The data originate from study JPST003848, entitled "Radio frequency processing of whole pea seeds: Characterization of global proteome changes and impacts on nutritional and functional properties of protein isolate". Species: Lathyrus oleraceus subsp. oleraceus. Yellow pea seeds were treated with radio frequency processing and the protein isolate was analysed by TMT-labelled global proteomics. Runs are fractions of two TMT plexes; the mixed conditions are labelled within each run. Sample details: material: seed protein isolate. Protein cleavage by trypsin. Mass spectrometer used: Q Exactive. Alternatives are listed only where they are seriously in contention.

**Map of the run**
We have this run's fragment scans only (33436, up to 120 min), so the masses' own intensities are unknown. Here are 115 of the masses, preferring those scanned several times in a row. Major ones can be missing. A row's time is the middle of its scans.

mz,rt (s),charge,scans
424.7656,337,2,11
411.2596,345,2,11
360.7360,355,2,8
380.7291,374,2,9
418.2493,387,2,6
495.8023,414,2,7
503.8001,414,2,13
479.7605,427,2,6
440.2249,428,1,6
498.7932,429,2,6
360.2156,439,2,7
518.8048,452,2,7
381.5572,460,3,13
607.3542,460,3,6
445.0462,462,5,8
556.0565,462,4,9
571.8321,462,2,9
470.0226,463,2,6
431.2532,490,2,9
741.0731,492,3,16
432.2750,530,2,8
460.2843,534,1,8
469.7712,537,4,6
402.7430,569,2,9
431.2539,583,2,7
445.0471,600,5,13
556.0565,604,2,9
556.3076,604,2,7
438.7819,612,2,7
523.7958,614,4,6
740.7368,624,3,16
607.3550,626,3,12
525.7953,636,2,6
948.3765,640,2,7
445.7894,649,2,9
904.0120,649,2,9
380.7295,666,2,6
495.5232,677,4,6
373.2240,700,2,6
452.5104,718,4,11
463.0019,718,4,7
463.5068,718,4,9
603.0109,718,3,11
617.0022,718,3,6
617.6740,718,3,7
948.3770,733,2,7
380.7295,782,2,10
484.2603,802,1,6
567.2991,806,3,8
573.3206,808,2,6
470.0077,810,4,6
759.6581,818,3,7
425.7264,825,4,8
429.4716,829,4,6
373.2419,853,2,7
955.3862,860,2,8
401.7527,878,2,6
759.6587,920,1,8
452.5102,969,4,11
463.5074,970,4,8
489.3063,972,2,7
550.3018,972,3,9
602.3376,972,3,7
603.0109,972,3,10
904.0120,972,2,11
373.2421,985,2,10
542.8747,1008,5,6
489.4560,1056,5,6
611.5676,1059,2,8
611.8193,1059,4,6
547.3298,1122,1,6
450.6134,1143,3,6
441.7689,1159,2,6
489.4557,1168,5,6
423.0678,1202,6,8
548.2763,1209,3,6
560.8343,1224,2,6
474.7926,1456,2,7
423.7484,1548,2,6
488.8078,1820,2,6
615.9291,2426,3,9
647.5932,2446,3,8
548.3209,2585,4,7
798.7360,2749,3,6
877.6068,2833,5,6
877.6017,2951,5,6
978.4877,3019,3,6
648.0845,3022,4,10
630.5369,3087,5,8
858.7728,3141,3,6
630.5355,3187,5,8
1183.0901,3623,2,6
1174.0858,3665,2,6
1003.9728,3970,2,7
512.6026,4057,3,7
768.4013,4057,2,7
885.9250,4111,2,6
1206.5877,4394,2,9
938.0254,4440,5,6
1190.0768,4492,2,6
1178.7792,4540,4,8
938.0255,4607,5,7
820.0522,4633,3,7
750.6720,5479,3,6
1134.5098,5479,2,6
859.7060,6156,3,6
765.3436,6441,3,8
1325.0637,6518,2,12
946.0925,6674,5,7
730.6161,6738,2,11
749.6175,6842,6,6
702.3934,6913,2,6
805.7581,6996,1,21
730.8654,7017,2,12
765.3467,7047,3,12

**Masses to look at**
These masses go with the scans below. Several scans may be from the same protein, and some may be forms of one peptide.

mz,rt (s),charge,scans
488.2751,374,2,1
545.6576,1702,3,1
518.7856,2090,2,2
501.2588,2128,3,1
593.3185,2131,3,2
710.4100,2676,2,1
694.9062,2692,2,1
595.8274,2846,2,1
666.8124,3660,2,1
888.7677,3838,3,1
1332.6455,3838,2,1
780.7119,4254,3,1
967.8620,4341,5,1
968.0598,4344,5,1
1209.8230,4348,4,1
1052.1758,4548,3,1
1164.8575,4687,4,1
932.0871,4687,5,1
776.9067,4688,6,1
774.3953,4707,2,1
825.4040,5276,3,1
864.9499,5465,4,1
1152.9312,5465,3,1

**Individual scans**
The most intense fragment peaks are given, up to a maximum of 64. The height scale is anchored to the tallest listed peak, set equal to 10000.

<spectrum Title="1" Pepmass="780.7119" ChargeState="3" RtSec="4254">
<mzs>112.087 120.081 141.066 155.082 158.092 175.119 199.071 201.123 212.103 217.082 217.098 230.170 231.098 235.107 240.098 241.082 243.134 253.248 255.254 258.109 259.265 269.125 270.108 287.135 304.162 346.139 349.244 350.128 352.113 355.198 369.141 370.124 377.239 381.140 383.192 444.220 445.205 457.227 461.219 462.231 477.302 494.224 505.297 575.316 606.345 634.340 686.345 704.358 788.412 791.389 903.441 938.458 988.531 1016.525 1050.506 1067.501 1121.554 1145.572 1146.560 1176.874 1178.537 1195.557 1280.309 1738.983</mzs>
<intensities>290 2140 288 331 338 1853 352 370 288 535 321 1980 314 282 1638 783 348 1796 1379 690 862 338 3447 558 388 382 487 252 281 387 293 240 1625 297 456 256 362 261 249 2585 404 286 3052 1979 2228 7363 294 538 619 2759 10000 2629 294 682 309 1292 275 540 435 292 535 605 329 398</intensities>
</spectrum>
Candidate: (+229.16)-FQEPGDIEQEFSEIGTER, 99%
Source protein: soluble epoxide hydrolase (KIW84_040947, A0A9D4XA83)
Identified fragments:
R-NH3 immonium: 112.087
F immonium: 120.081
int. PG: 155.082
y1-NH3+: 158.092
y1+: 175.119
int. SE-H2O: 199.071
int. SE: 217.082
int. FS-H2O: 217.098
whole tag: 230.170
int. TE: 231.098
int. FS: 235.107
int. QE-H2O: 240.098
int. IE: 243.134
int. QE: 258.109
int. PGD: 270.108
y2-NH3+: 287.135
y2+: 304.162
a1+: 349.244
b1+: 377.239
int. PGDI: 383.192
y4-H2O+: 444.220
y4-NH3+: 445.205
y8-NH3++: 461.219
y4+: 462.231
a2+: 477.302
b2+: 505.297
y5+: 575.316
a3+: 606.345
b3+: 634.340
y6-H2O+: 686.345
y6+: 704.358
b5+: 788.412
y7+: 791.389
b6+: 903.441
y8+: 938.458
a7+: 988.531
b7+: 1016.525
y9+: 1067.501
b8+: 1145.572
y10-NH3+: 1178.537
y10+: 1195.557

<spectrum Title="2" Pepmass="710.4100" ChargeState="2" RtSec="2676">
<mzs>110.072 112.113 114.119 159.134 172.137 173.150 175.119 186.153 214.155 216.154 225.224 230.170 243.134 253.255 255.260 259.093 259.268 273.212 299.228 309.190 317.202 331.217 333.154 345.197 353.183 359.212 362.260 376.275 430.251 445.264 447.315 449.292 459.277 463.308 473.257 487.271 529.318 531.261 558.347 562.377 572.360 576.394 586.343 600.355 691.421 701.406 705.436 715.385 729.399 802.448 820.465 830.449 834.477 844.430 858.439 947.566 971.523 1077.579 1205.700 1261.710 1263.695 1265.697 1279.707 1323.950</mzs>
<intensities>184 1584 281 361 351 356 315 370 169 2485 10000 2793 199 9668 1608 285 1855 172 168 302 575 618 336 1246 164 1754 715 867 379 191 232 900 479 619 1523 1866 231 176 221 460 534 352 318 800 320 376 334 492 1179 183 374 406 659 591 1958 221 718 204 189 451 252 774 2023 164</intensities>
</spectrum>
Candidate: (+229.16)-DQIEELSK(+229.16), 90%
Source protein: Provicilin (P02854)
Identified fragments:
whole tag: 230.170
a1+: 317.202
b1+: 345.197
y1+: 376.275
a2+: 445.264
y2+: 463.308
b2+: 473.257
y7-H2O++: 529.318
a3+: 558.347
y3+: 576.394
b3+: 586.343
parent-H2O++: 701.406
y4+: 705.436
b4+: 715.385
y5+: 834.477
b5+: 844.430
y6+: 947.566

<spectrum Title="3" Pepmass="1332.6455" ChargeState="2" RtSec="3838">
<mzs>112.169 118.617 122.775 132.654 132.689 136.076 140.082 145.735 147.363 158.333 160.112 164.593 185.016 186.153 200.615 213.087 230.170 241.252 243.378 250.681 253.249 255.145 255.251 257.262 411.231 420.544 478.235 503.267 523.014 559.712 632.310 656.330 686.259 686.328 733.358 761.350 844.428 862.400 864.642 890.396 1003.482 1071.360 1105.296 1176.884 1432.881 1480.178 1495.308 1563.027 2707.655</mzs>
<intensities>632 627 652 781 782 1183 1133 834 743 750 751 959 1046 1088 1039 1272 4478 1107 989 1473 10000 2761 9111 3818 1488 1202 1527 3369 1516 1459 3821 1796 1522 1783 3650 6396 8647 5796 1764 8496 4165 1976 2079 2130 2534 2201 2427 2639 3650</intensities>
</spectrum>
Candidate: (+229.16)-SGEEEELYLPDTIDVGNSSQPR, 90%
Source protein: Ras-related protein Rab7 (P31022)
Identified fragments:
Y immonium: 136.076
whole tag: 230.170
y2-NH3+: 255.145
b3+: 503.267
b4+: 632.310
a5+: 733.358
b5+: 761.350
y8+: 844.428
a6+: 862.400
b6+: 890.396
b7+: 1003.482

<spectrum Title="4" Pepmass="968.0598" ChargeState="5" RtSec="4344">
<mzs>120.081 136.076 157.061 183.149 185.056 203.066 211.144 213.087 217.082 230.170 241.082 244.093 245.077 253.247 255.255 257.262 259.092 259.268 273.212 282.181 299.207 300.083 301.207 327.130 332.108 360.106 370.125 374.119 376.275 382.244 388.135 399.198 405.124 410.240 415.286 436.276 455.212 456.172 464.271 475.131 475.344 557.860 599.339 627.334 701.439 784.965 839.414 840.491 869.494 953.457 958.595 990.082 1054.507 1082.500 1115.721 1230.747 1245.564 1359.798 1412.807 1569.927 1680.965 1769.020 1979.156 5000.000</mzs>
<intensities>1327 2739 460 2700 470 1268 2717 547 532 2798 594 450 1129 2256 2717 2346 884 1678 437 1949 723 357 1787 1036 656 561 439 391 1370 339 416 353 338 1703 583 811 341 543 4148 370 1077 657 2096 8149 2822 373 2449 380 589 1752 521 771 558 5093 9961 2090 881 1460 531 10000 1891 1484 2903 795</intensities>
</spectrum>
Candidate: (+229.16)-AYYPDNEYSDEDDFSDSDEEEIPLAQPIEN(+0.98)GK(+229.16)PEVK(+229.16), 90%
Source protein: C2H2-type domain-containing protein (KIW84_057156, A0A9D4X1F1)
Identified fragments:
F immonium: 120.081
Y immonium: 136.076
int. IP-CO: 183.149
int. SD-H2O: 185.056
int. SD: 203.066
int. IP: 211.144
int. PD: 213.087
int. DE-CO: 217.082
whole tag: 230.170
int. EE-H2O: 241.082
int. NE: 244.093
int. DE: 245.077
int. EE: 259.092
a1+: 273.212
int. PLA: 282.181
b1+: 301.207
int. PDN: 327.130
int. SDE: 332.108
int. DED: 360.106
int. EEE-H2O: 370.125
int. DEE: 374.119
y1+: 376.275
int. EEE: 388.135
int. SDSD: 405.124
int. PLAQ: 410.240
int. GK(+229.16): 415.286
a2+: 436.276
int. PIEN(+0.98): 455.212
int. PDNE: 456.172
b2+: 464.271
int. DEDD: 475.131
y2+: 475.344
a3+: 599.339
b3+: 627.334
y4+: 701.439
b5+: 839.414
y11-H2O++: 840.491
int. PIEN(+0.98)GK(+229.16): 869.494
b6+: 953.457
y14++: 990.082
a7+: 1054.507
b7+: 1082.500
y6+: 1115.721
y7+: 1230.747
b8+: 1245.564
y8+: 1359.798
y10+: 1569.927
y11-NH3+: 1680.965
y12+: 1769.020
y14+: 1979.156

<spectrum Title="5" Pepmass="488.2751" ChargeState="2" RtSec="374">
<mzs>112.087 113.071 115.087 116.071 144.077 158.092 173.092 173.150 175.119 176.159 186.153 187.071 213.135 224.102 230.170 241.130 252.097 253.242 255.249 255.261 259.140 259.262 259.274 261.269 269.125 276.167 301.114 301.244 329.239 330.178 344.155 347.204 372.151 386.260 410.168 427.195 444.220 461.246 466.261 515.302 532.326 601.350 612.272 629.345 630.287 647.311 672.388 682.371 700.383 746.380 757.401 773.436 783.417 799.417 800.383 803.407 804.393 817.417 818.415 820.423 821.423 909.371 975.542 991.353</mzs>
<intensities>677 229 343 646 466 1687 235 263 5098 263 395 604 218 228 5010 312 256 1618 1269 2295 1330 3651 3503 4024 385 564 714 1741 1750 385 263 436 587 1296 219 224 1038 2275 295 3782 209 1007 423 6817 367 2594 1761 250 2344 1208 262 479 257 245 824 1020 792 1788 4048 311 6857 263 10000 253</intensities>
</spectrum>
Candidate: (+229.16)-VADNATR, 25%; alternatively (+229.16)-VANDATR, 10%; alternatively anything else, 65%
Identified fragments, assuming the first:
R-NH3 immonium: 112.087
y1-NH3+: 158.092
y1+: 175.119
whole tag: 230.170
y2-NH3+: 259.140
y2+: 276.167
int. ADN: 301.114
a1+: 301.244
b1+: 329.239
y3-NH3+: 330.178
y3+: 347.204
int. ADNA: 372.151
y4-NH3+: 444.220
y4+: 461.246
b3+: 515.302
a4+: 601.350
b4+: 629.345
y6-NH3+: 630.287
y6+: 647.311
a5+: 672.388
b5-H2O+: 682.371
b5+: 700.383
b6-H2O+: 783.417
parent+: 975.542

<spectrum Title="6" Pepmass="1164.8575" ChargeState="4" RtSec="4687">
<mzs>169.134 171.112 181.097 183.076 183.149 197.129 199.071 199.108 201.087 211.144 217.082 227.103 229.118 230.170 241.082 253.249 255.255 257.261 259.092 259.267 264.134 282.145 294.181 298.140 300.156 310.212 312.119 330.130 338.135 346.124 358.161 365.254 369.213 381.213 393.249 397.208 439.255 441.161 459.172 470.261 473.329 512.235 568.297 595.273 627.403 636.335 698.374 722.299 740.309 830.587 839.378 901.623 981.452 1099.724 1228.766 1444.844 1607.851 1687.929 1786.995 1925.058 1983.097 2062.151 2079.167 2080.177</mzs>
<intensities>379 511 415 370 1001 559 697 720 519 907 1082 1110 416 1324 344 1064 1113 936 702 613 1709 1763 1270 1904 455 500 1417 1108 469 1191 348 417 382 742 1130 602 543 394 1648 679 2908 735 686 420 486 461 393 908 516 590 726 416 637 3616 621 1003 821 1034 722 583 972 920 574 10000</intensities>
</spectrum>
Candidate: (+42.01)-ASEEPTTVAVEQPIVEEPEAVDTLPPVVNESEEPTAK(+229.16)PK(+229.16), 90%
Source protein: H15 domain-containing protein (KIW84_032098, A0A9D5AW65)
Identified fragments:
int. PV-CO: 169.134
int. VA: 171.112
int. PT-H2O: 181.097
b2-H2O+: 183.076
int. PI-CO: 183.149
int. PV: 197.129
int. SE-H2O: 199.071
int. PT: 199.108
b2+: 201.087
int. PI: 211.144
int. SE: 217.082
int. EP: 227.103
int. VE: 229.118
whole tag: 230.170
int. EE-H2O: 241.082
int. EE: 259.092
int. PTT-H2O: 282.145
int. PPV: 294.181
int. PEA: 298.140
int. PTT: 300.156
int. PIV: 310.212
b3-H2O+: 312.119
b3+: 330.130
int. SEE: 346.124
int. VEE: 358.161
int. PPVV: 393.249
int. PEAV: 397.208
int. PIVE: 439.255
b4-H2O+: 441.161
b4+: 459.172
int. PTTVA: 470.261
y2+: 473.329
int. PEAVD: 512.235
int. PIVEE: 568.297
int. PTAK(+229.16): 627.403
int. PPVVNE: 636.335
b7-H2O+: 740.309
y3+: 830.587
b8-H2O+: 839.378
y4+: 901.623
y6+: 1099.724
y7+: 1228.766
y9+: 1444.844
y11+: 1687.929
y12+: 1786.995
y15-H2O+: 2062.151
y15+: 2080.177

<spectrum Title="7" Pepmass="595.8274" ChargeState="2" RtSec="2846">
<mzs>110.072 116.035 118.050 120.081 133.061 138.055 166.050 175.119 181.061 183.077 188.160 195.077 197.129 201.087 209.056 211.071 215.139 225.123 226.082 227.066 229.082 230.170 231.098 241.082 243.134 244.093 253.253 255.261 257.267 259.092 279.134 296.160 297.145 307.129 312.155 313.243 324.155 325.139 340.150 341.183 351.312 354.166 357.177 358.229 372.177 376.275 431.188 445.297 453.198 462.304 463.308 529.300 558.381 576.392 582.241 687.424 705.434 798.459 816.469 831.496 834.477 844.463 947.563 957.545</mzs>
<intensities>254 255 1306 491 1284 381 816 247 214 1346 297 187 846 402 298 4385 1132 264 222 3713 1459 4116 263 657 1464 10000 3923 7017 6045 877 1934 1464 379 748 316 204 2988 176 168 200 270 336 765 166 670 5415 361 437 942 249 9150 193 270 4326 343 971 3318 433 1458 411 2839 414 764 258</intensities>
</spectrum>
Relative to scan 2, the neutral mass is about 229.17 Da lighter. Recurring here: that scan's y1+, y2+, y3+, y4+, y5+ and y6+. Moved by the same mass: scan 2's b2+ to 244.093, b3+ to 357.177.
Candidate: DQIEELSK(+229.16), 99%
Source protein: Provicilin (P02854)
Identified fragments:
int. IE-CO: 215.139
int. IE-H2O: 225.123
b2-H2O+: 226.082
b2-NH3+: 227.066
whole tag: 230.170
int. EE-CO: 231.098
int. EE-H2O: 241.082
int. IE: 243.134
b2+: 244.093
int. EE: 259.092
b3-NH3+: 340.150
int. IEE-H2O: 354.166
b3+: 357.177
int. IEE: 372.177
y1+: 376.275
y2-H2O+: 445.297
y2+: 463.308
y3-H2O+: 558.381
y3+: 576.392
y4-H2O+: 687.424
y4+: 705.434
y5-H2O+: 816.469
y5+: 834.477
y6+: 947.563

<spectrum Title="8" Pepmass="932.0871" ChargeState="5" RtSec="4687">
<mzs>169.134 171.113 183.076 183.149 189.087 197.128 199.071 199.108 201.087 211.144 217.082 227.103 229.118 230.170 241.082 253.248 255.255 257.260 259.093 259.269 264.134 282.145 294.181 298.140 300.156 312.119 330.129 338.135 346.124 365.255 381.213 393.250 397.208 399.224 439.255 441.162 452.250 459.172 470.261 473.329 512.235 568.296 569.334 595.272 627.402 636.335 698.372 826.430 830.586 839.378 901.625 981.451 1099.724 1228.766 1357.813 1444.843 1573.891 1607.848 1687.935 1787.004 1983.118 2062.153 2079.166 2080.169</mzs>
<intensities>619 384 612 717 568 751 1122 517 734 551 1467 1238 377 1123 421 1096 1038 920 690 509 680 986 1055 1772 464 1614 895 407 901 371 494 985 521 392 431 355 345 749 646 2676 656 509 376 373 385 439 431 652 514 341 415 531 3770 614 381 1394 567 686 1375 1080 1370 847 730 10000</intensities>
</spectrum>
Same neutral mass as scan 6, at another charge and at about the same time. Shared peaks include scan 6's y3+, y4+, y6+, y7+, y9+, y11+, y12+ and y15+.
Candidate: (+42.01)-ASEEPTTVAVEQPIVEEPEAVDTLPPVVNESEEPTAK(+229.16)PK(+229.16), 90%
Source protein: H15 domain-containing protein (KIW84_032098, A0A9D5AW65)
Identified fragments:
int. PV-CO: 169.134
int. VA: 171.113
b2-H2O+: 183.076
int. PI-CO: 183.149
int. SE-CO: 189.087
int. PV: 197.128
int. SE-H2O: 199.071
int. PT: 199.108
b2+: 201.087
int. PI: 211.144
int. SE: 217.082
int. EP: 227.103
int. VE: 229.118
whole tag: 230.170
int. EE-H2O: 241.082
int. EE: 259.093
int. PTT-H2O: 282.145
int. PPV: 294.181
int. PEA: 298.140
int. PTT: 300.156
b3-H2O+: 312.119
b3+: 330.129
int. SEE: 346.124
int. PPVV: 393.250
int. PEAV: 397.208
int. PTTV: 399.224
int. PIVE: 439.255
b4-H2O+: 441.162
b4+: 459.172
int. PTTVA: 470.261
y2+: 473.329
int. PEAVD: 512.235
int. PIVEE: 568.296
int. PTTVAV: 569.334
int. PTAK(+229.16): 627.402
int. PPVVNE: 636.335
y3+: 830.586
b8-H2O+: 839.378
y4+: 901.625
y6+: 1099.724
y7+: 1228.766
y8+: 1357.813
y9+: 1444.843
y10+: 1573.891
y11+: 1687.935
y12+: 1787.004
y14+: 1983.118
y15-H2O+: 2062.153
y15+: 2080.169

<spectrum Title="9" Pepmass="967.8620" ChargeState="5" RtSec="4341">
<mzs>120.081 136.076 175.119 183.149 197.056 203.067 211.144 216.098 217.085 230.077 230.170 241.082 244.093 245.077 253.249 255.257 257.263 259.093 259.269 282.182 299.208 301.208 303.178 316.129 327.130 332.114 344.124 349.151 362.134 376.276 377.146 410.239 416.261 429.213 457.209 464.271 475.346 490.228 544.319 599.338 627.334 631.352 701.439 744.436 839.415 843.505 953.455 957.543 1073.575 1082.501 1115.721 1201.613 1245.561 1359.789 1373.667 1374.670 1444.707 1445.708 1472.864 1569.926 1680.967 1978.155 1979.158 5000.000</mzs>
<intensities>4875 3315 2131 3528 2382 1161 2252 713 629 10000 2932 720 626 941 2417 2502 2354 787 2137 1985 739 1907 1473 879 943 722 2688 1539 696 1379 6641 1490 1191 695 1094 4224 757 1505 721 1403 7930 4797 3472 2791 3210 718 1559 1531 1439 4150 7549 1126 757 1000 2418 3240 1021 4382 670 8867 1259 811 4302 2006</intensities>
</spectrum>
Against scan 4, the neutral mass is about 0.99 Da lighter. The peaks in common include scan 4's b5+, b6+, b7+, b8+, y1+, y2+, y4+ and y6+.
Candidate: (+229.16)-AYYPDNEYSDEDDFSDSDEEEIPLAQPIENGK(+229.16)PEVK(+229.16), 90%
Source protein: C2H2-type domain-containing protein (KIW84_057156, A0A9D4X1F1)
Identified fragments:
F immonium: 120.081
Y immonium: 136.076
whole tag: 230.170
int. PLA: 282.182
b1+: 301.208
int. PDN: 327.130
y1+: 376.276
int. PLAQ: 410.239
b2+: 464.271
y2+: 475.346
a3+: 599.338
b3+: 627.334
y4+: 701.439
b5+: 839.415
b6+: 953.455
b7+: 1082.501
y6+: 1115.721
b8+: 1245.561

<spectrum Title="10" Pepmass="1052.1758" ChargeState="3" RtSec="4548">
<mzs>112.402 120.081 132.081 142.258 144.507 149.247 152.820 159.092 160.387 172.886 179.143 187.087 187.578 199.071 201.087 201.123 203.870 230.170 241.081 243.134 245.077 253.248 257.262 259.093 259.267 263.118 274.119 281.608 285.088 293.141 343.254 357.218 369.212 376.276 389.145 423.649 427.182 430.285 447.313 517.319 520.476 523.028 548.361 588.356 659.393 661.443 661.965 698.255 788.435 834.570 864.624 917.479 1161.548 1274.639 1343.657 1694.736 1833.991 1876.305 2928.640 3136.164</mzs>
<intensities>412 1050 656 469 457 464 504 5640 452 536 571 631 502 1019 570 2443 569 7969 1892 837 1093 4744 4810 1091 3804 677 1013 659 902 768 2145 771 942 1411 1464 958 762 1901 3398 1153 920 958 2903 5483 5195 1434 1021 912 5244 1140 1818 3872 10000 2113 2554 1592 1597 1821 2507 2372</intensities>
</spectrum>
Candidate: (+229.16)-LSSAAEEEDLSWDIEDDDDELTK(+229.16)A, 90%
Source protein: BSD domain-containing protein (KIW84_032276, A0A9D5B1N5)
Identified fragments:
W immonium: 159.092
int. AE: 201.087
int. LS: 201.123
whole tag: 230.170
int. EE-H2O: 241.081
int. IE: 243.134
int. ED: 245.077
int. EE: 259.093
int. SW: 274.119
b1+: 343.254
int. SWD: 389.145
b2+: 430.285
y2+: 447.313
b3+: 517.319
y3+: 548.361
b4+: 588.356
b5+: 659.393
y4+: 661.443
b6+: 788.435
b7+: 917.479
b9+: 1161.548
b10+: 1274.639
b11-H2O+: 1343.657

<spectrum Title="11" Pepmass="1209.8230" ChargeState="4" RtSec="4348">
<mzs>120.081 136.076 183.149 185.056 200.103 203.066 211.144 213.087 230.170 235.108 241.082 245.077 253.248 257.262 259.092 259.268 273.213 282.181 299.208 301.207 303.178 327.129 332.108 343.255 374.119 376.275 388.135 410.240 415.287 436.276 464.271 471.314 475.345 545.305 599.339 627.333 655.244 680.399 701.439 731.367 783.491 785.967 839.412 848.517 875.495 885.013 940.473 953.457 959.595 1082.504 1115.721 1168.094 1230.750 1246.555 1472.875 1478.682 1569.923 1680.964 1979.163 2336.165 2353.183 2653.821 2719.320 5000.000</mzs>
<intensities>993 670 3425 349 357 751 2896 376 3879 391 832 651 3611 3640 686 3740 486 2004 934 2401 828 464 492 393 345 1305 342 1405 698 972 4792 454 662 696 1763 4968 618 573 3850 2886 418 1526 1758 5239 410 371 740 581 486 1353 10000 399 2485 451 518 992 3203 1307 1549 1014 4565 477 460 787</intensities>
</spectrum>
The same neutral mass as scan 4, in a different charge state and at about the same time. Shared peaks include scan 4's b7+, y1+, y2+, y4+, y6+, y7+, y10+ and y14+.
Candidate: (+229.16)-AYYPDNEYSDEDDFSDSDEEEIPLAQPIEN(+0.98)GK(+229.16)PEVK(+229.16), 90%
Source protein: C2H2-type domain-containing protein (KIW84_057156, A0A9D4X1F1)
Identified fragments:
F immonium: 120.081
Y immonium: 136.076
int. IP-CO: 183.149
int. SD-H2O: 185.056
int. AQ: 200.103
int. SD: 203.066
int. IP: 211.144
int. PD: 213.087
whole tag: 230.170
int. FS: 235.108
int. EE-H2O: 241.082
int. DE: 245.077
int. EE: 259.092
a1+: 273.213
int. PLA: 282.181
b1+: 301.207
int. PDN: 327.129
int. SDE: 332.108
int. DEE: 374.119
y1+: 376.275
int. EEE: 388.135
int. PLAQ: 410.240
int. GK(+229.16): 415.287
a2+: 436.276
b2+: 464.271
y2+: 475.345
a3+: 599.339
b3+: 627.333
y8++: 680.399
y4+: 701.439
b5+: 839.412
y12++: 885.013
b6+: 953.457
b7+: 1082.504
y6+: 1115.721
y7+: 1230.750
y9+: 1472.875
y10+: 1569.923
y11-NH3+: 1680.964
y14+: 1979.163

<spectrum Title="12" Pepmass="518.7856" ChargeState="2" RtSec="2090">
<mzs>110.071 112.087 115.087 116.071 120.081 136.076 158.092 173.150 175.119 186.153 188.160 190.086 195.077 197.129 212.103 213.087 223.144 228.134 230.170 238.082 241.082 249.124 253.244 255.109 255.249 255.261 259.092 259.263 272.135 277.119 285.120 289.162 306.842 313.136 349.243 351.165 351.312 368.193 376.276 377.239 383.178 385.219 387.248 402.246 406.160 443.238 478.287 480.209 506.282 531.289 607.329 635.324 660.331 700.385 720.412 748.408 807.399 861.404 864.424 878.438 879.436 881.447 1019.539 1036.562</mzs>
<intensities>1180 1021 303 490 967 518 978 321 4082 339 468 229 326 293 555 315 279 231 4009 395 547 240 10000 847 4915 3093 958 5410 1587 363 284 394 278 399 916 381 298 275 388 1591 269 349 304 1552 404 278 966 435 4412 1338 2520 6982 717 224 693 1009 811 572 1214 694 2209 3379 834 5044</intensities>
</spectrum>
Candidate: no confident match

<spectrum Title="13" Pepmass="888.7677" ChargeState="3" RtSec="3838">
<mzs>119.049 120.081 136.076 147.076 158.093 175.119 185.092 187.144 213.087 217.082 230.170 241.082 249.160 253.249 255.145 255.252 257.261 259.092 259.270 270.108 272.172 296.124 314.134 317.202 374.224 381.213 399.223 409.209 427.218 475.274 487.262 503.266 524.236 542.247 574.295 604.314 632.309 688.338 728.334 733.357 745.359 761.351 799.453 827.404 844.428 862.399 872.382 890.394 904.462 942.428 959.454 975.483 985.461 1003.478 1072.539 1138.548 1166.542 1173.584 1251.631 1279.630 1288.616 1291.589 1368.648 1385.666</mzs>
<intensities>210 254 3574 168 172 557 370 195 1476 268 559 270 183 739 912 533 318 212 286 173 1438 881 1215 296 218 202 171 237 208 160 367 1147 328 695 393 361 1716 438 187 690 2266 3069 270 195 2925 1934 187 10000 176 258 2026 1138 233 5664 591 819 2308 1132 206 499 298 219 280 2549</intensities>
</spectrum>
The same neutral mass as scan 3, in a different charge state and at about the same time. Shared peaks include scan 3's b3+, b4+, b5+, b6+, b7+ and y8+.
Candidate: (+229.16)-SGEEEELYLPDTIDVGNSSQPR, 99%
Source protein: Ras-related protein Rab7 (P31022)
Identified fragments:
Y immonium: 136.076
y1-NH3+: 158.093
y1+: 175.119
int. PD-CO: 185.092
int. PD: 213.087
int. DT: 217.082
whole tag: 230.170
int. EE-H2O: 241.082
y2-NH3+: 255.145
int. EE: 259.092
y2+: 272.172
int. PDT-H2O: 296.124
int. PDT: 314.134
b1+: 317.202
b2+: 374.224
int. LPDT: 427.218
a3+: 475.274
y4+: 487.262
b3+: 503.266
int. PDTID: 542.247
y5+: 574.295
a4+: 604.314
b4+: 632.309
y6+: 688.338
y7-NH3+: 728.334
a5+: 733.357
y7+: 745.359
b5+: 761.351
y8-NH3+: 827.404
y8+: 844.428
a6+: 862.399
b6-H2O+: 872.382
b6+: 890.394
y9-NH3+: 942.428
y9+: 959.454
a7+: 975.483
b7-H2O+: 985.461
b7+: 1003.478
y10+: 1072.539
a8+: 1138.548
b8+: 1166.542
y11+: 1173.584
a9+: 1251.631
b9+: 1279.630
y12+: 1288.616
y13-NH3+: 1368.648
y13+: 1385.666

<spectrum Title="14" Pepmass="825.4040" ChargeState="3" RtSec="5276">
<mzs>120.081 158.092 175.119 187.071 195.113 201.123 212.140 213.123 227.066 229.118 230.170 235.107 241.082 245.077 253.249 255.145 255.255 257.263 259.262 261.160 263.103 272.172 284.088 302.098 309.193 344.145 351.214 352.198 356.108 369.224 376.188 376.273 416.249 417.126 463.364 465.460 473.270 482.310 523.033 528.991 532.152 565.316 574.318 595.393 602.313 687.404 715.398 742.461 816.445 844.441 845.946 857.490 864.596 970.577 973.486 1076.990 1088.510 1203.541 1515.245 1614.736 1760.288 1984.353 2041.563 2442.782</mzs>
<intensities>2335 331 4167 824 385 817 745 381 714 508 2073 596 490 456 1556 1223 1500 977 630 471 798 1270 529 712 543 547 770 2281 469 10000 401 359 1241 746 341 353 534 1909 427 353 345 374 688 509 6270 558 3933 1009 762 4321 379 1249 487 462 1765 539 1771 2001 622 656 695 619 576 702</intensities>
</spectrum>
Candidate: (+229.16)-WGELEEDDGEDLDFLLPPR, 99%
Source protein: Eukaryotic translation initiation factor 3 subunit G (KIW84_070070, A0A9D4VF16)
Identified fragments:
F immonium: 120.081
y1-NH3+: 158.092
y1+: 175.119
int. GE: 187.071
int. PP: 195.113
int. DL-CO: 201.123
int. ED-H2O: 227.066
int. DL: 229.118
whole tag: 230.170
int. DF-CO: 235.107
int. ED: 245.077
y2-NH3+: 255.145
int. FL: 261.160
int. DF: 263.103
y2+: 272.172
int. DGE-H2O: 284.088
int. DGE: 302.098
int. DLD: 344.145
y3-H2O+: 351.214
y3-NH3+: 352.198
y3+: 369.224
int. LDF: 376.188
b1+: 416.249
int. EDDG: 417.126
b2+: 473.270
y4+: 482.310
a3+: 574.318
y5+: 595.393
b3+: 602.313
a4+: 687.404
b4+: 715.398
y6+: 742.461
a5+: 816.445
b5+: 844.441
y7+: 857.490
y8+: 970.577
b6+: 973.486
b7+: 1088.510
b8+: 1203.541

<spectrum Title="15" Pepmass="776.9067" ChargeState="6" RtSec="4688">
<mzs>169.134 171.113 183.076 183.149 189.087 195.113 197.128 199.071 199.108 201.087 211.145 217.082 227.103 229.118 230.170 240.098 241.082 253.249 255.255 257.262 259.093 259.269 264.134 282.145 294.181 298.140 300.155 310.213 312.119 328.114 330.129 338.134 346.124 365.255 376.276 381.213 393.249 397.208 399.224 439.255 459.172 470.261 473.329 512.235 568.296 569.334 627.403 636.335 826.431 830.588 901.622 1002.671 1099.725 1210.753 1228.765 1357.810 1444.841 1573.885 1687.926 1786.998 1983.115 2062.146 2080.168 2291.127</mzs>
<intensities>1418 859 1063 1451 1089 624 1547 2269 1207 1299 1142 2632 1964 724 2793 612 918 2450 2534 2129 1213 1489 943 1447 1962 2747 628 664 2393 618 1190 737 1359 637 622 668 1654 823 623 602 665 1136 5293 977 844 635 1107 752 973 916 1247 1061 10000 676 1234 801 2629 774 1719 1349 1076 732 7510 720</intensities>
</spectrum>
Same neutral mass as scan 8, in a different charge state and at about the same time. The peaks in common include scan 8's y7+, y8+, y9+, y10+, y11+, y12+, y14+ and y15+.
Candidate: (+42.01)-ASEEPTTVAVEQPIVEEPEAVDTLPPVVNESEEPTAK(+229.16)PK(+229.16), 90%
Source protein: H15 domain-containing protein (KIW84_032098, A0A9D5AW65)
Identified fragments:
int. PV-CO: 169.134
int. VA: 171.113
b2-H2O+: 183.076
int. PI-CO: 183.149
int. SE-CO: 189.087
int. PP: 195.113
int. PV: 197.128
int. SE-H2O: 199.071
int. PT: 199.108
b2+: 201.087
int. PI: 211.145
int. SE: 217.082
int. EP: 227.103
int. VE: 229.118
whole tag: 230.170
int. EE-H2O: 241.082
int. EE: 259.093
int. PTT-H2O: 282.145
int. PPV: 294.181
int. PEA: 298.140
int. PTT: 300.155
int. PIV: 310.213
b3-H2O+: 312.119
int. SEE-H2O: 328.114
b3+: 330.129
int. SEE: 346.124
y1+: 376.276
int. PPVV: 393.249
int. PEAV: 397.208
int. PTTV: 399.224
int. PIVE: 439.255
b4+: 459.172
int. PTTVA: 470.261
y2+: 473.329
int. PEAVD: 512.235
int. PIVEE: 568.296
int. PTAK(+229.16): 627.403
int. PPVVNE: 636.335
y3+: 830.588
y4+: 901.622
y5+: 1002.671
y6+: 1099.725
y7-H2O+: 1210.753
y7+: 1228.765
y8+: 1357.810
y9+: 1444.841
y10+: 1573.885
y11+: 1687.926
y12+: 1786.998
y14+: 1983.115
y15-H2O+: 2062.146
y15+: 2080.168

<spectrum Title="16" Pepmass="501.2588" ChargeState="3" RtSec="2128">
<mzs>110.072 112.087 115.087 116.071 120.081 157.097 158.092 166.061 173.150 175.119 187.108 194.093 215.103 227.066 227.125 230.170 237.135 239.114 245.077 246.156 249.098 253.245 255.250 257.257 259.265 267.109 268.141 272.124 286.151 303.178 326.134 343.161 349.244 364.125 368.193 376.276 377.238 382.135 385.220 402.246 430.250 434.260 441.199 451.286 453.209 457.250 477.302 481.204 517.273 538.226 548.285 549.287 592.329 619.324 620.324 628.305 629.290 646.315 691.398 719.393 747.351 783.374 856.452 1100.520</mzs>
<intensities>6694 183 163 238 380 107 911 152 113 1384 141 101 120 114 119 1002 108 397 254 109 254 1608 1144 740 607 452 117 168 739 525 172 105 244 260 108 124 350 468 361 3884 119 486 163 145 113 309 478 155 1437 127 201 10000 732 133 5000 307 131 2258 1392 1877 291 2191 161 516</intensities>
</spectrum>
Candidate: (+229.16)-FGDAVHEDVGAR, 99%
Source protein: Eukaryotic translation initiation factor 3 subunit G (KIW84_070070, A0A9D4VF16)
Identified fragments:
H immonium: 110.072
R-NH3 immonium: 112.087
F immonium: 120.081
int. VG: 157.097
y1-NH3+: 158.092
y1+: 175.119
int. DV-CO: 187.108
int. DV: 215.103
int. ED-H2O: 227.066
whole tag: 230.170
int. VH: 237.135
int. HE-CO: 239.114
int. ED: 245.077
y2+: 246.156
int. HE-H2O: 249.098
int. HE: 267.109
int. DVG: 272.124
y3-NH3+: 286.151
y3+: 303.178
int. GDAV: 343.161
a1+: 349.244
int. HED-H2O: 364.125
b1+: 377.238
int. HED: 382.135
y4-NH3+: 385.220
y4+: 402.246
b2+: 434.260
int. VHED: 481.204
y5+: 517.273
b3+: 549.287
a4+: 592.329
b4+: 620.324
y6-H2O+: 628.305
y6-NH3+: 629.290
y6+: 646.315
a5+: 691.398
b5+: 719.393
y7+: 783.374
b6+: 856.452
b8+: 1100.520

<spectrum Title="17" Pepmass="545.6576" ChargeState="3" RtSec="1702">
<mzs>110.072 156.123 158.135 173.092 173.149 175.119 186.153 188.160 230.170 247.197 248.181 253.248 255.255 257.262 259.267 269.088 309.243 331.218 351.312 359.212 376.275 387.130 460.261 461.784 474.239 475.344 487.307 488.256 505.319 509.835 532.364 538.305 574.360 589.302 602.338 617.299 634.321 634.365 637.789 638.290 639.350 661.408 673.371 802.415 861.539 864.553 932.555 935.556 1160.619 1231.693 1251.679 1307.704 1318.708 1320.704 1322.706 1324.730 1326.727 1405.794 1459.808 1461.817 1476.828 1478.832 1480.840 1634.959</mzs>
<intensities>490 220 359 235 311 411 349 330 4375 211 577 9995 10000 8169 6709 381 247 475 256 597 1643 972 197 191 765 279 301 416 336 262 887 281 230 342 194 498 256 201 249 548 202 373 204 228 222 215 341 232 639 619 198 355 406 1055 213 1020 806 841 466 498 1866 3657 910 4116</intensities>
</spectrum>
Candidate: (+229.16)-EEEK(+229.16)EGVK(+229.16), 90%
Source protein: SHSP domain-containing protein (KIW84_051231, A0A9D4WJP8)
Identified fragments:
whole tag: 230.170
a1+: 331.218
b1+: 359.212
y1+: 376.275
a2+: 460.261
y2+: 475.344
b2+: 488.256
y5++: 509.835
y3+: 532.364
y6++: 574.360
a3+: 589.302
b3+: 617.299
y4+: 661.408
b6+: 1160.619
parent+: 1634.959

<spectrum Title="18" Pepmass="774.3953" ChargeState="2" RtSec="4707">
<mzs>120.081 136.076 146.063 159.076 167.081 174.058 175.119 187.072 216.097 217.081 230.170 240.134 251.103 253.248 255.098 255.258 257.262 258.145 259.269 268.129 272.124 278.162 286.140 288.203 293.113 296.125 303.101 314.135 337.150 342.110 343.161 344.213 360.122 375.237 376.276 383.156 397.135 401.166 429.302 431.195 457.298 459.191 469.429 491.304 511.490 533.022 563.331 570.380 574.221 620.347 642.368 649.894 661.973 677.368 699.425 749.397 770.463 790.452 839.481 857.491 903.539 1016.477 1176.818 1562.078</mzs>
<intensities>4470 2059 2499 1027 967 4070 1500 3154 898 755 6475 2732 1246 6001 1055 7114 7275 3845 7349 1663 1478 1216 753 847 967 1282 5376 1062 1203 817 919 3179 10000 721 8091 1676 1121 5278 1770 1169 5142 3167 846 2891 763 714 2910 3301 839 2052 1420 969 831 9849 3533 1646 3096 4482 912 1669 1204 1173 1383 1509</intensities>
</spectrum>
Candidate: (+42.01)-MEGVDALIGEDK(+229.16), 99%
Source protein: 7,8-dihydroneopterin aldolase (KIW84_050127, A0A9D4WHR3)
Identified fragments:
a1+: 146.063
b1+: 174.058
whole tag: 230.170
int. EGV-H2O: 268.129
int. GVD: 272.124
int. EGV: 286.140
b2+: 303.101
b3-H2O+: 342.110
int. GVDA: 343.161
b3+: 360.122
y1+: 376.276
int. EGVD: 401.166
a4+: 431.195
b4+: 459.191
y2+: 491.304
b5+: 574.221
y3+: 620.347
y4+: 677.368
y5+: 790.452
y6+: 903.539

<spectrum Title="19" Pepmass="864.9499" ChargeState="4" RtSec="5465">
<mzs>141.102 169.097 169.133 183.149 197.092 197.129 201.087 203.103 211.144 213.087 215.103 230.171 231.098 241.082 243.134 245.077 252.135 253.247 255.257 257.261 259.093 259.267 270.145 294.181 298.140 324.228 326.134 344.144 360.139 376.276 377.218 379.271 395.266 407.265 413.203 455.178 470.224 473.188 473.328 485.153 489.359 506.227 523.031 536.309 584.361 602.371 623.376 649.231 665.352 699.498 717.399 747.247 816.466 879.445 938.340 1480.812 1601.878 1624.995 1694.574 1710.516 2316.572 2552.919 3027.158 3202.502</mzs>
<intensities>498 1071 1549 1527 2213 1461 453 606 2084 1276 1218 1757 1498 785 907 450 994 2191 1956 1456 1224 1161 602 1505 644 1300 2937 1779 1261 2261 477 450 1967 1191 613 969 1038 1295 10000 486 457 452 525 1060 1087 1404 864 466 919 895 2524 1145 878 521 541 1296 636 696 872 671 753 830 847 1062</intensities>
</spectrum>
Candidate: (+42.01)-ATEEPIIAVEPVSEPATAEPPVLEEVDEPK(+229.16), 90%
Source protein: H15 domain-containing protein (KIW84_061567, A0A9D4W4K6)
Identified fragments:
b2-H2O+: 197.092
b2+: 215.103
whole tag: 230.171
int. PAT-H2O: 252.135
int. PAT: 270.145
int. PPV: 294.181
int. EPA: 298.140
int. PII: 324.228
b3-H2O+: 326.134
b3+: 344.144
int. TEE: 360.139
y1+: 376.276
int. PIIA: 395.266
int. PPVL: 407.265
int. EPVS: 413.203
b4-H2O+: 455.178
int. PATAE: 470.224
b4+: 473.188
y2+: 473.328
int. PPVLE: 536.309
y3-H2O+: 584.361
y3+: 602.371
int. PIIAVE: 623.376
int. PPVLEE: 665.352
y4+: 717.399
y5+: 816.466
y11+: 1480.812

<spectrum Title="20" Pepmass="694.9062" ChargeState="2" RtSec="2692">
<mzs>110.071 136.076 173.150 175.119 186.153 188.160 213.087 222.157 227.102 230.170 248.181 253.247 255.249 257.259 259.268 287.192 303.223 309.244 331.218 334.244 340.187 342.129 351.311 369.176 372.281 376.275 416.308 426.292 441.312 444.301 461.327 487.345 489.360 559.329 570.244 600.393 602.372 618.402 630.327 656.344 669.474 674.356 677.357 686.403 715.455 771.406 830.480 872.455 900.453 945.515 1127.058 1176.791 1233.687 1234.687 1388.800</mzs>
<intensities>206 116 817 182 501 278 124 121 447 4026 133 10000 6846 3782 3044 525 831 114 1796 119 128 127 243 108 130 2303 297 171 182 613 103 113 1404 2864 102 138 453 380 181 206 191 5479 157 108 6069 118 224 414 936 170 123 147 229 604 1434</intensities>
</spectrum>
Candidate: (+229.16)-TIDDPEIK(+229.16), 99%
Source protein: ERBB-3 BINDING PROTEIN 1 (KIW84_034129, A0A9D5B4S1)
Identified fragments:
whole tag: 230.170
a1+: 303.223
b1+: 331.218
int. PEI: 340.187
int. DPE: 342.129
y1+: 376.275
a2+: 416.308
b2-H2O+: 426.292
b2+: 444.301
y2+: 489.360
b3+: 559.329
y3-H2O+: 600.393
y3+: 618.402
b4-H2O+: 656.344
b4+: 674.356
y4+: 715.455
b5+: 771.406
y5+: 830.480
a6+: 872.455
b6+: 900.453
y6+: 945.515
parent+: 1388.800

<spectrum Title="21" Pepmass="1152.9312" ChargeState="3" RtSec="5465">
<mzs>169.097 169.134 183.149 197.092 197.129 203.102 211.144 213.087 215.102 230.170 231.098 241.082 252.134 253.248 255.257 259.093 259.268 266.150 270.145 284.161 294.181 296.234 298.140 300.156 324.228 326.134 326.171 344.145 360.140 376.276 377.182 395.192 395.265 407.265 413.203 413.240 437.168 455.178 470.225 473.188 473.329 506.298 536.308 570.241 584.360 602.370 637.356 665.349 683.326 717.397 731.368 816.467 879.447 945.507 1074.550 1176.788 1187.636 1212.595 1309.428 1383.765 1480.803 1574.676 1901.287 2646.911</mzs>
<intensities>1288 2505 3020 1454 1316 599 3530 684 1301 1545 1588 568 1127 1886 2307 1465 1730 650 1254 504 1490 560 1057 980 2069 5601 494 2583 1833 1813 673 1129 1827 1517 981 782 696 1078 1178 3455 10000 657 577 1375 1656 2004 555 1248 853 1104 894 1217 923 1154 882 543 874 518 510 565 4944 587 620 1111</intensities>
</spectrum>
The same neutral mass as scan 19, in a different charge state and at about the same time. Recurring here: that scan's b3+, b4+, y1+, y2+, y3+, y4+, y5+ and y11+.
Candidate: (+42.01)-ATEEPIIAVEPVSEPATAEPPVLEEVDEPK(+229.16), 99%
Source protein: H15 domain-containing protein (KIW84_061567, A0A9D4W4K6)
Identified fragments:
int. PA: 169.097
int. PV-CO: 169.134
int. PI-CO: 183.149
b2-H2O+: 197.092
int. PV: 197.129
int. TE-CO: 203.102
int. PI: 211.144
int. TE-H2O: 213.087
b2+: 215.102
whole tag: 230.170
int. TE: 231.098
int. EE-H2O: 241.082
int. PAT-H2O: 252.134
int. EE: 259.093
int. PVS-H2O: 266.150
int. PAT: 270.145
int. PVS: 284.161
int. PPV: 294.181
int. EPA: 298.140
int. AVE: 300.156
int. PII: 324.228
b3-H2O+: 326.134
int. VEP: 326.171
b3+: 344.145
int. TEE: 360.140
y1+: 376.276
int. AEPP: 395.192
int. PIIA: 395.265
int. PPVL: 407.265
int. EPVS: 413.203
int. IAVE: 413.240
b4-H2O+: 455.178
int. PATAE: 470.225
b4+: 473.188
y2+: 473.329
int. PPVLE: 536.308
b5+: 570.241
y3-H2O+: 584.360
y3+: 602.370
int. PPVLEE: 665.349
b6+: 683.326
y4+: 717.397
y5+: 816.467
y6+: 945.507
y7+: 1074.550
y8+: 1187.636
y10+: 1383.765
y11+: 1480.803

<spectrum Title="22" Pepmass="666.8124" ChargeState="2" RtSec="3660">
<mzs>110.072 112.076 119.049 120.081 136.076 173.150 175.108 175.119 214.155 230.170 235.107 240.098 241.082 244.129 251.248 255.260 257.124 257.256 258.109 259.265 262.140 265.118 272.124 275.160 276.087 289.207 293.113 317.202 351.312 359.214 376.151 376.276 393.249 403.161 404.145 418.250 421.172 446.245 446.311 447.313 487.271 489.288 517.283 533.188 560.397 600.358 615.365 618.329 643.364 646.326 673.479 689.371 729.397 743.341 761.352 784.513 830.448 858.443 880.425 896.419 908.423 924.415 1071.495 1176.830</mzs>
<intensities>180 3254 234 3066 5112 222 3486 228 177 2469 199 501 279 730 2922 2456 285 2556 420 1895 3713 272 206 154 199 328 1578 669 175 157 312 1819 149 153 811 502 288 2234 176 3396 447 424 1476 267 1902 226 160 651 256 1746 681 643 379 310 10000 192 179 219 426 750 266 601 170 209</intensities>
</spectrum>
Candidate: none found

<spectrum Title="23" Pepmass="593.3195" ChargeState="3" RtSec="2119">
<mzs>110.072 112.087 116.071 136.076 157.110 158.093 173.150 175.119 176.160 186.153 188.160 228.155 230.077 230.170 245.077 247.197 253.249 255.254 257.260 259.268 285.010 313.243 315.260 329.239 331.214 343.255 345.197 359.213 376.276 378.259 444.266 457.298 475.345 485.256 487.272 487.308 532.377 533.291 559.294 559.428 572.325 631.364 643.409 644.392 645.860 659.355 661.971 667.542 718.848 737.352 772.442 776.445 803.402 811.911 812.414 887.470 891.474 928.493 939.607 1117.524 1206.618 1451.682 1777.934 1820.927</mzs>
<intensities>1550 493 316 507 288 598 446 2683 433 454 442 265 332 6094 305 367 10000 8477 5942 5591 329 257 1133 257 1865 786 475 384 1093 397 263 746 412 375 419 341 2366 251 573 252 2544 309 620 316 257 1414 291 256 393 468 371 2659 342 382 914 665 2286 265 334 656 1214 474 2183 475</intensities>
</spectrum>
Candidate: (+229.16)-LNDSIDDDEK(+229.16)R, 99%
Source protein: Uncharacterized protein (KIW84_025487, A0A9D5BD83)
Identified fragments:
R-NH3 immonium: 112.087
y1-H2O+: 157.110
y1-NH3+: 158.093
y1+: 175.119
whole tag: 230.170
a1+: 315.260
y3++: 331.214
b1+: 343.255
b2+: 457.298
y2+: 532.377
b3+: 572.325
a4+: 631.364
y3-H2O+: 643.409
y3-NH3+: 644.392
b4+: 659.355
b5+: 772.442
y4+: 776.445
b6+: 887.470
y5+: 891.474
b8+: 1117.524
y8+: 1206.618
parent+: 1777.934

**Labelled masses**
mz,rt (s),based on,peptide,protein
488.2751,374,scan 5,(+229.16)-VADNATR (only a guess),-
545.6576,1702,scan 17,(+229.16)-EEEK(+229.16)EGVK(+229.16),SHSP domain-containing protein (A0A9D4WJP8)
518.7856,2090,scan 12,unassigned,-
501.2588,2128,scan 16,(+229.16)-FGDAVHEDVGAR,Eukaryotic translation initiation factor 3 subunit G (A0A9D4VF16)
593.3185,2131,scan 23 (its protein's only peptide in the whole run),(+229.16)-LNDSIDDDEK(+229.16)R,Uncharacterized protein (A0A9D5BD83) (rests on one peptide)
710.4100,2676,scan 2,(+229.16)-DQIEELSK(+229.16),Provicilin (P02854)
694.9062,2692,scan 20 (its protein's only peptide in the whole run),(+229.16)-TIDDPEIK(+229.16),ERBB-3 BINDING PROTEIN 1 (A0A9D5B4S1) (rests on one peptide)
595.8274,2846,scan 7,DQIEELSK(+229.16),Provicilin (P02854)
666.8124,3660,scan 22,unassigned,-
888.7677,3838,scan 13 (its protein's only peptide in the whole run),(+229.16)-SGEEEELYLPDTIDVGNSSQPR,Ras-related protein Rab7 (P31022) (rests on one peptide)
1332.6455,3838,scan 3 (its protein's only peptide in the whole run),(+229.16)-SGEEEELYLPDTIDVGNSSQPR,Ras-related protein Rab7 (P31022) (rests on one peptide)
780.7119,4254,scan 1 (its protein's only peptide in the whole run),(+229.16)-FQEPGDIEQEFSEIGTER,soluble epoxide hydrolase (A0A9D4XA83) (rests on one peptide)
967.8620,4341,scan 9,(+229.16)-AYYPDNEYSDEDDFSDSDEEEIPLAQPIENGK(+229.16)PEVK(+229.16),C2H2-type domain-containing protein (A0A9D4X1F1)
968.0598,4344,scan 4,(+229.16)-AYYPDNEYSDEDDFSDSDEEEIPLAQPIEN(+0.98)GK(+229.16)PEVK(+229.16),C2H2-type domain-containing protein (A0A9D4X1F1)
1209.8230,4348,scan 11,(+229.16)-AYYPDNEYSDEDDFSDSDEEEIPLAQPIEN(+0.98)GK(+229.16)PEVK(+229.16),C2H2-type domain-containing protein (A0A9D4X1F1)
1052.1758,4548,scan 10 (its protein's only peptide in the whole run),(+229.16)-LSSAAEEEDLSWDIEDDDDELTK(+229.16)A,BSD domain-containing protein (A0A9D5B1N5) (rests on one peptide)
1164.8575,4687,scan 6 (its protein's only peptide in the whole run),(+42.01)-ASEEPTTVAVEQPIVEEPEAVDTLPPVVNESEEPTAK(+229.16)PK(+229.16),H15 domain-containing protein (A0A9D5AW65) (rests on one peptide)
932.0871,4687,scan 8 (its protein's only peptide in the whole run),(+42.01)-ASEEPTTVAVEQPIVEEPEAVDTLPPVVNESEEPTAK(+229.16)PK(+229.16),H15 domain-containing protein (A0A9D5AW65) (rests on one peptide)
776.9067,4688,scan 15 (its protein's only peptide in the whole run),(+42.01)-ASEEPTTVAVEQPIVEEPEAVDTLPPVVNESEEPTAK(+229.16)PK(+229.16),H15 domain-containing protein (A0A9D5AW65) (rests on one peptide)
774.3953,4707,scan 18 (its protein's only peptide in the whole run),(+42.01)-MEGVDALIGEDK(+229.16),"7,8-dihydroneopterin aldolase (A0A9D4WHR3) (rests on one peptide)"
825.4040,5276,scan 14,(+229.16)-WGELEEDDGEDLDFLLPPR,Eukaryotic translation initiation factor 3 subunit G (A0A9D4VF16)
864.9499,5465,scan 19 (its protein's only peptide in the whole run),(+42.01)-ATEEPIIAVEPVSEPATAEPPVLEEVDEPK(+229.16),H15 domain-containing protein (A0A9D4W4K6) (rests on one peptide)
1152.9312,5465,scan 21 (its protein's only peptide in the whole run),(+42.01)-ATEEPIIAVEPVSEPATAEPPVLEEVDEPK(+229.16),H15 domain-containing protein (A0A9D4W4K6) (rests on one peptide)

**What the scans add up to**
- Scans 14 and 16: 2 peptides of Eukaryotic translation initiation factor 3 subunit G (KIW84_070070, A0A9D4VF16). These scans cover residues 12-30 and 84-95 of its 290 residues.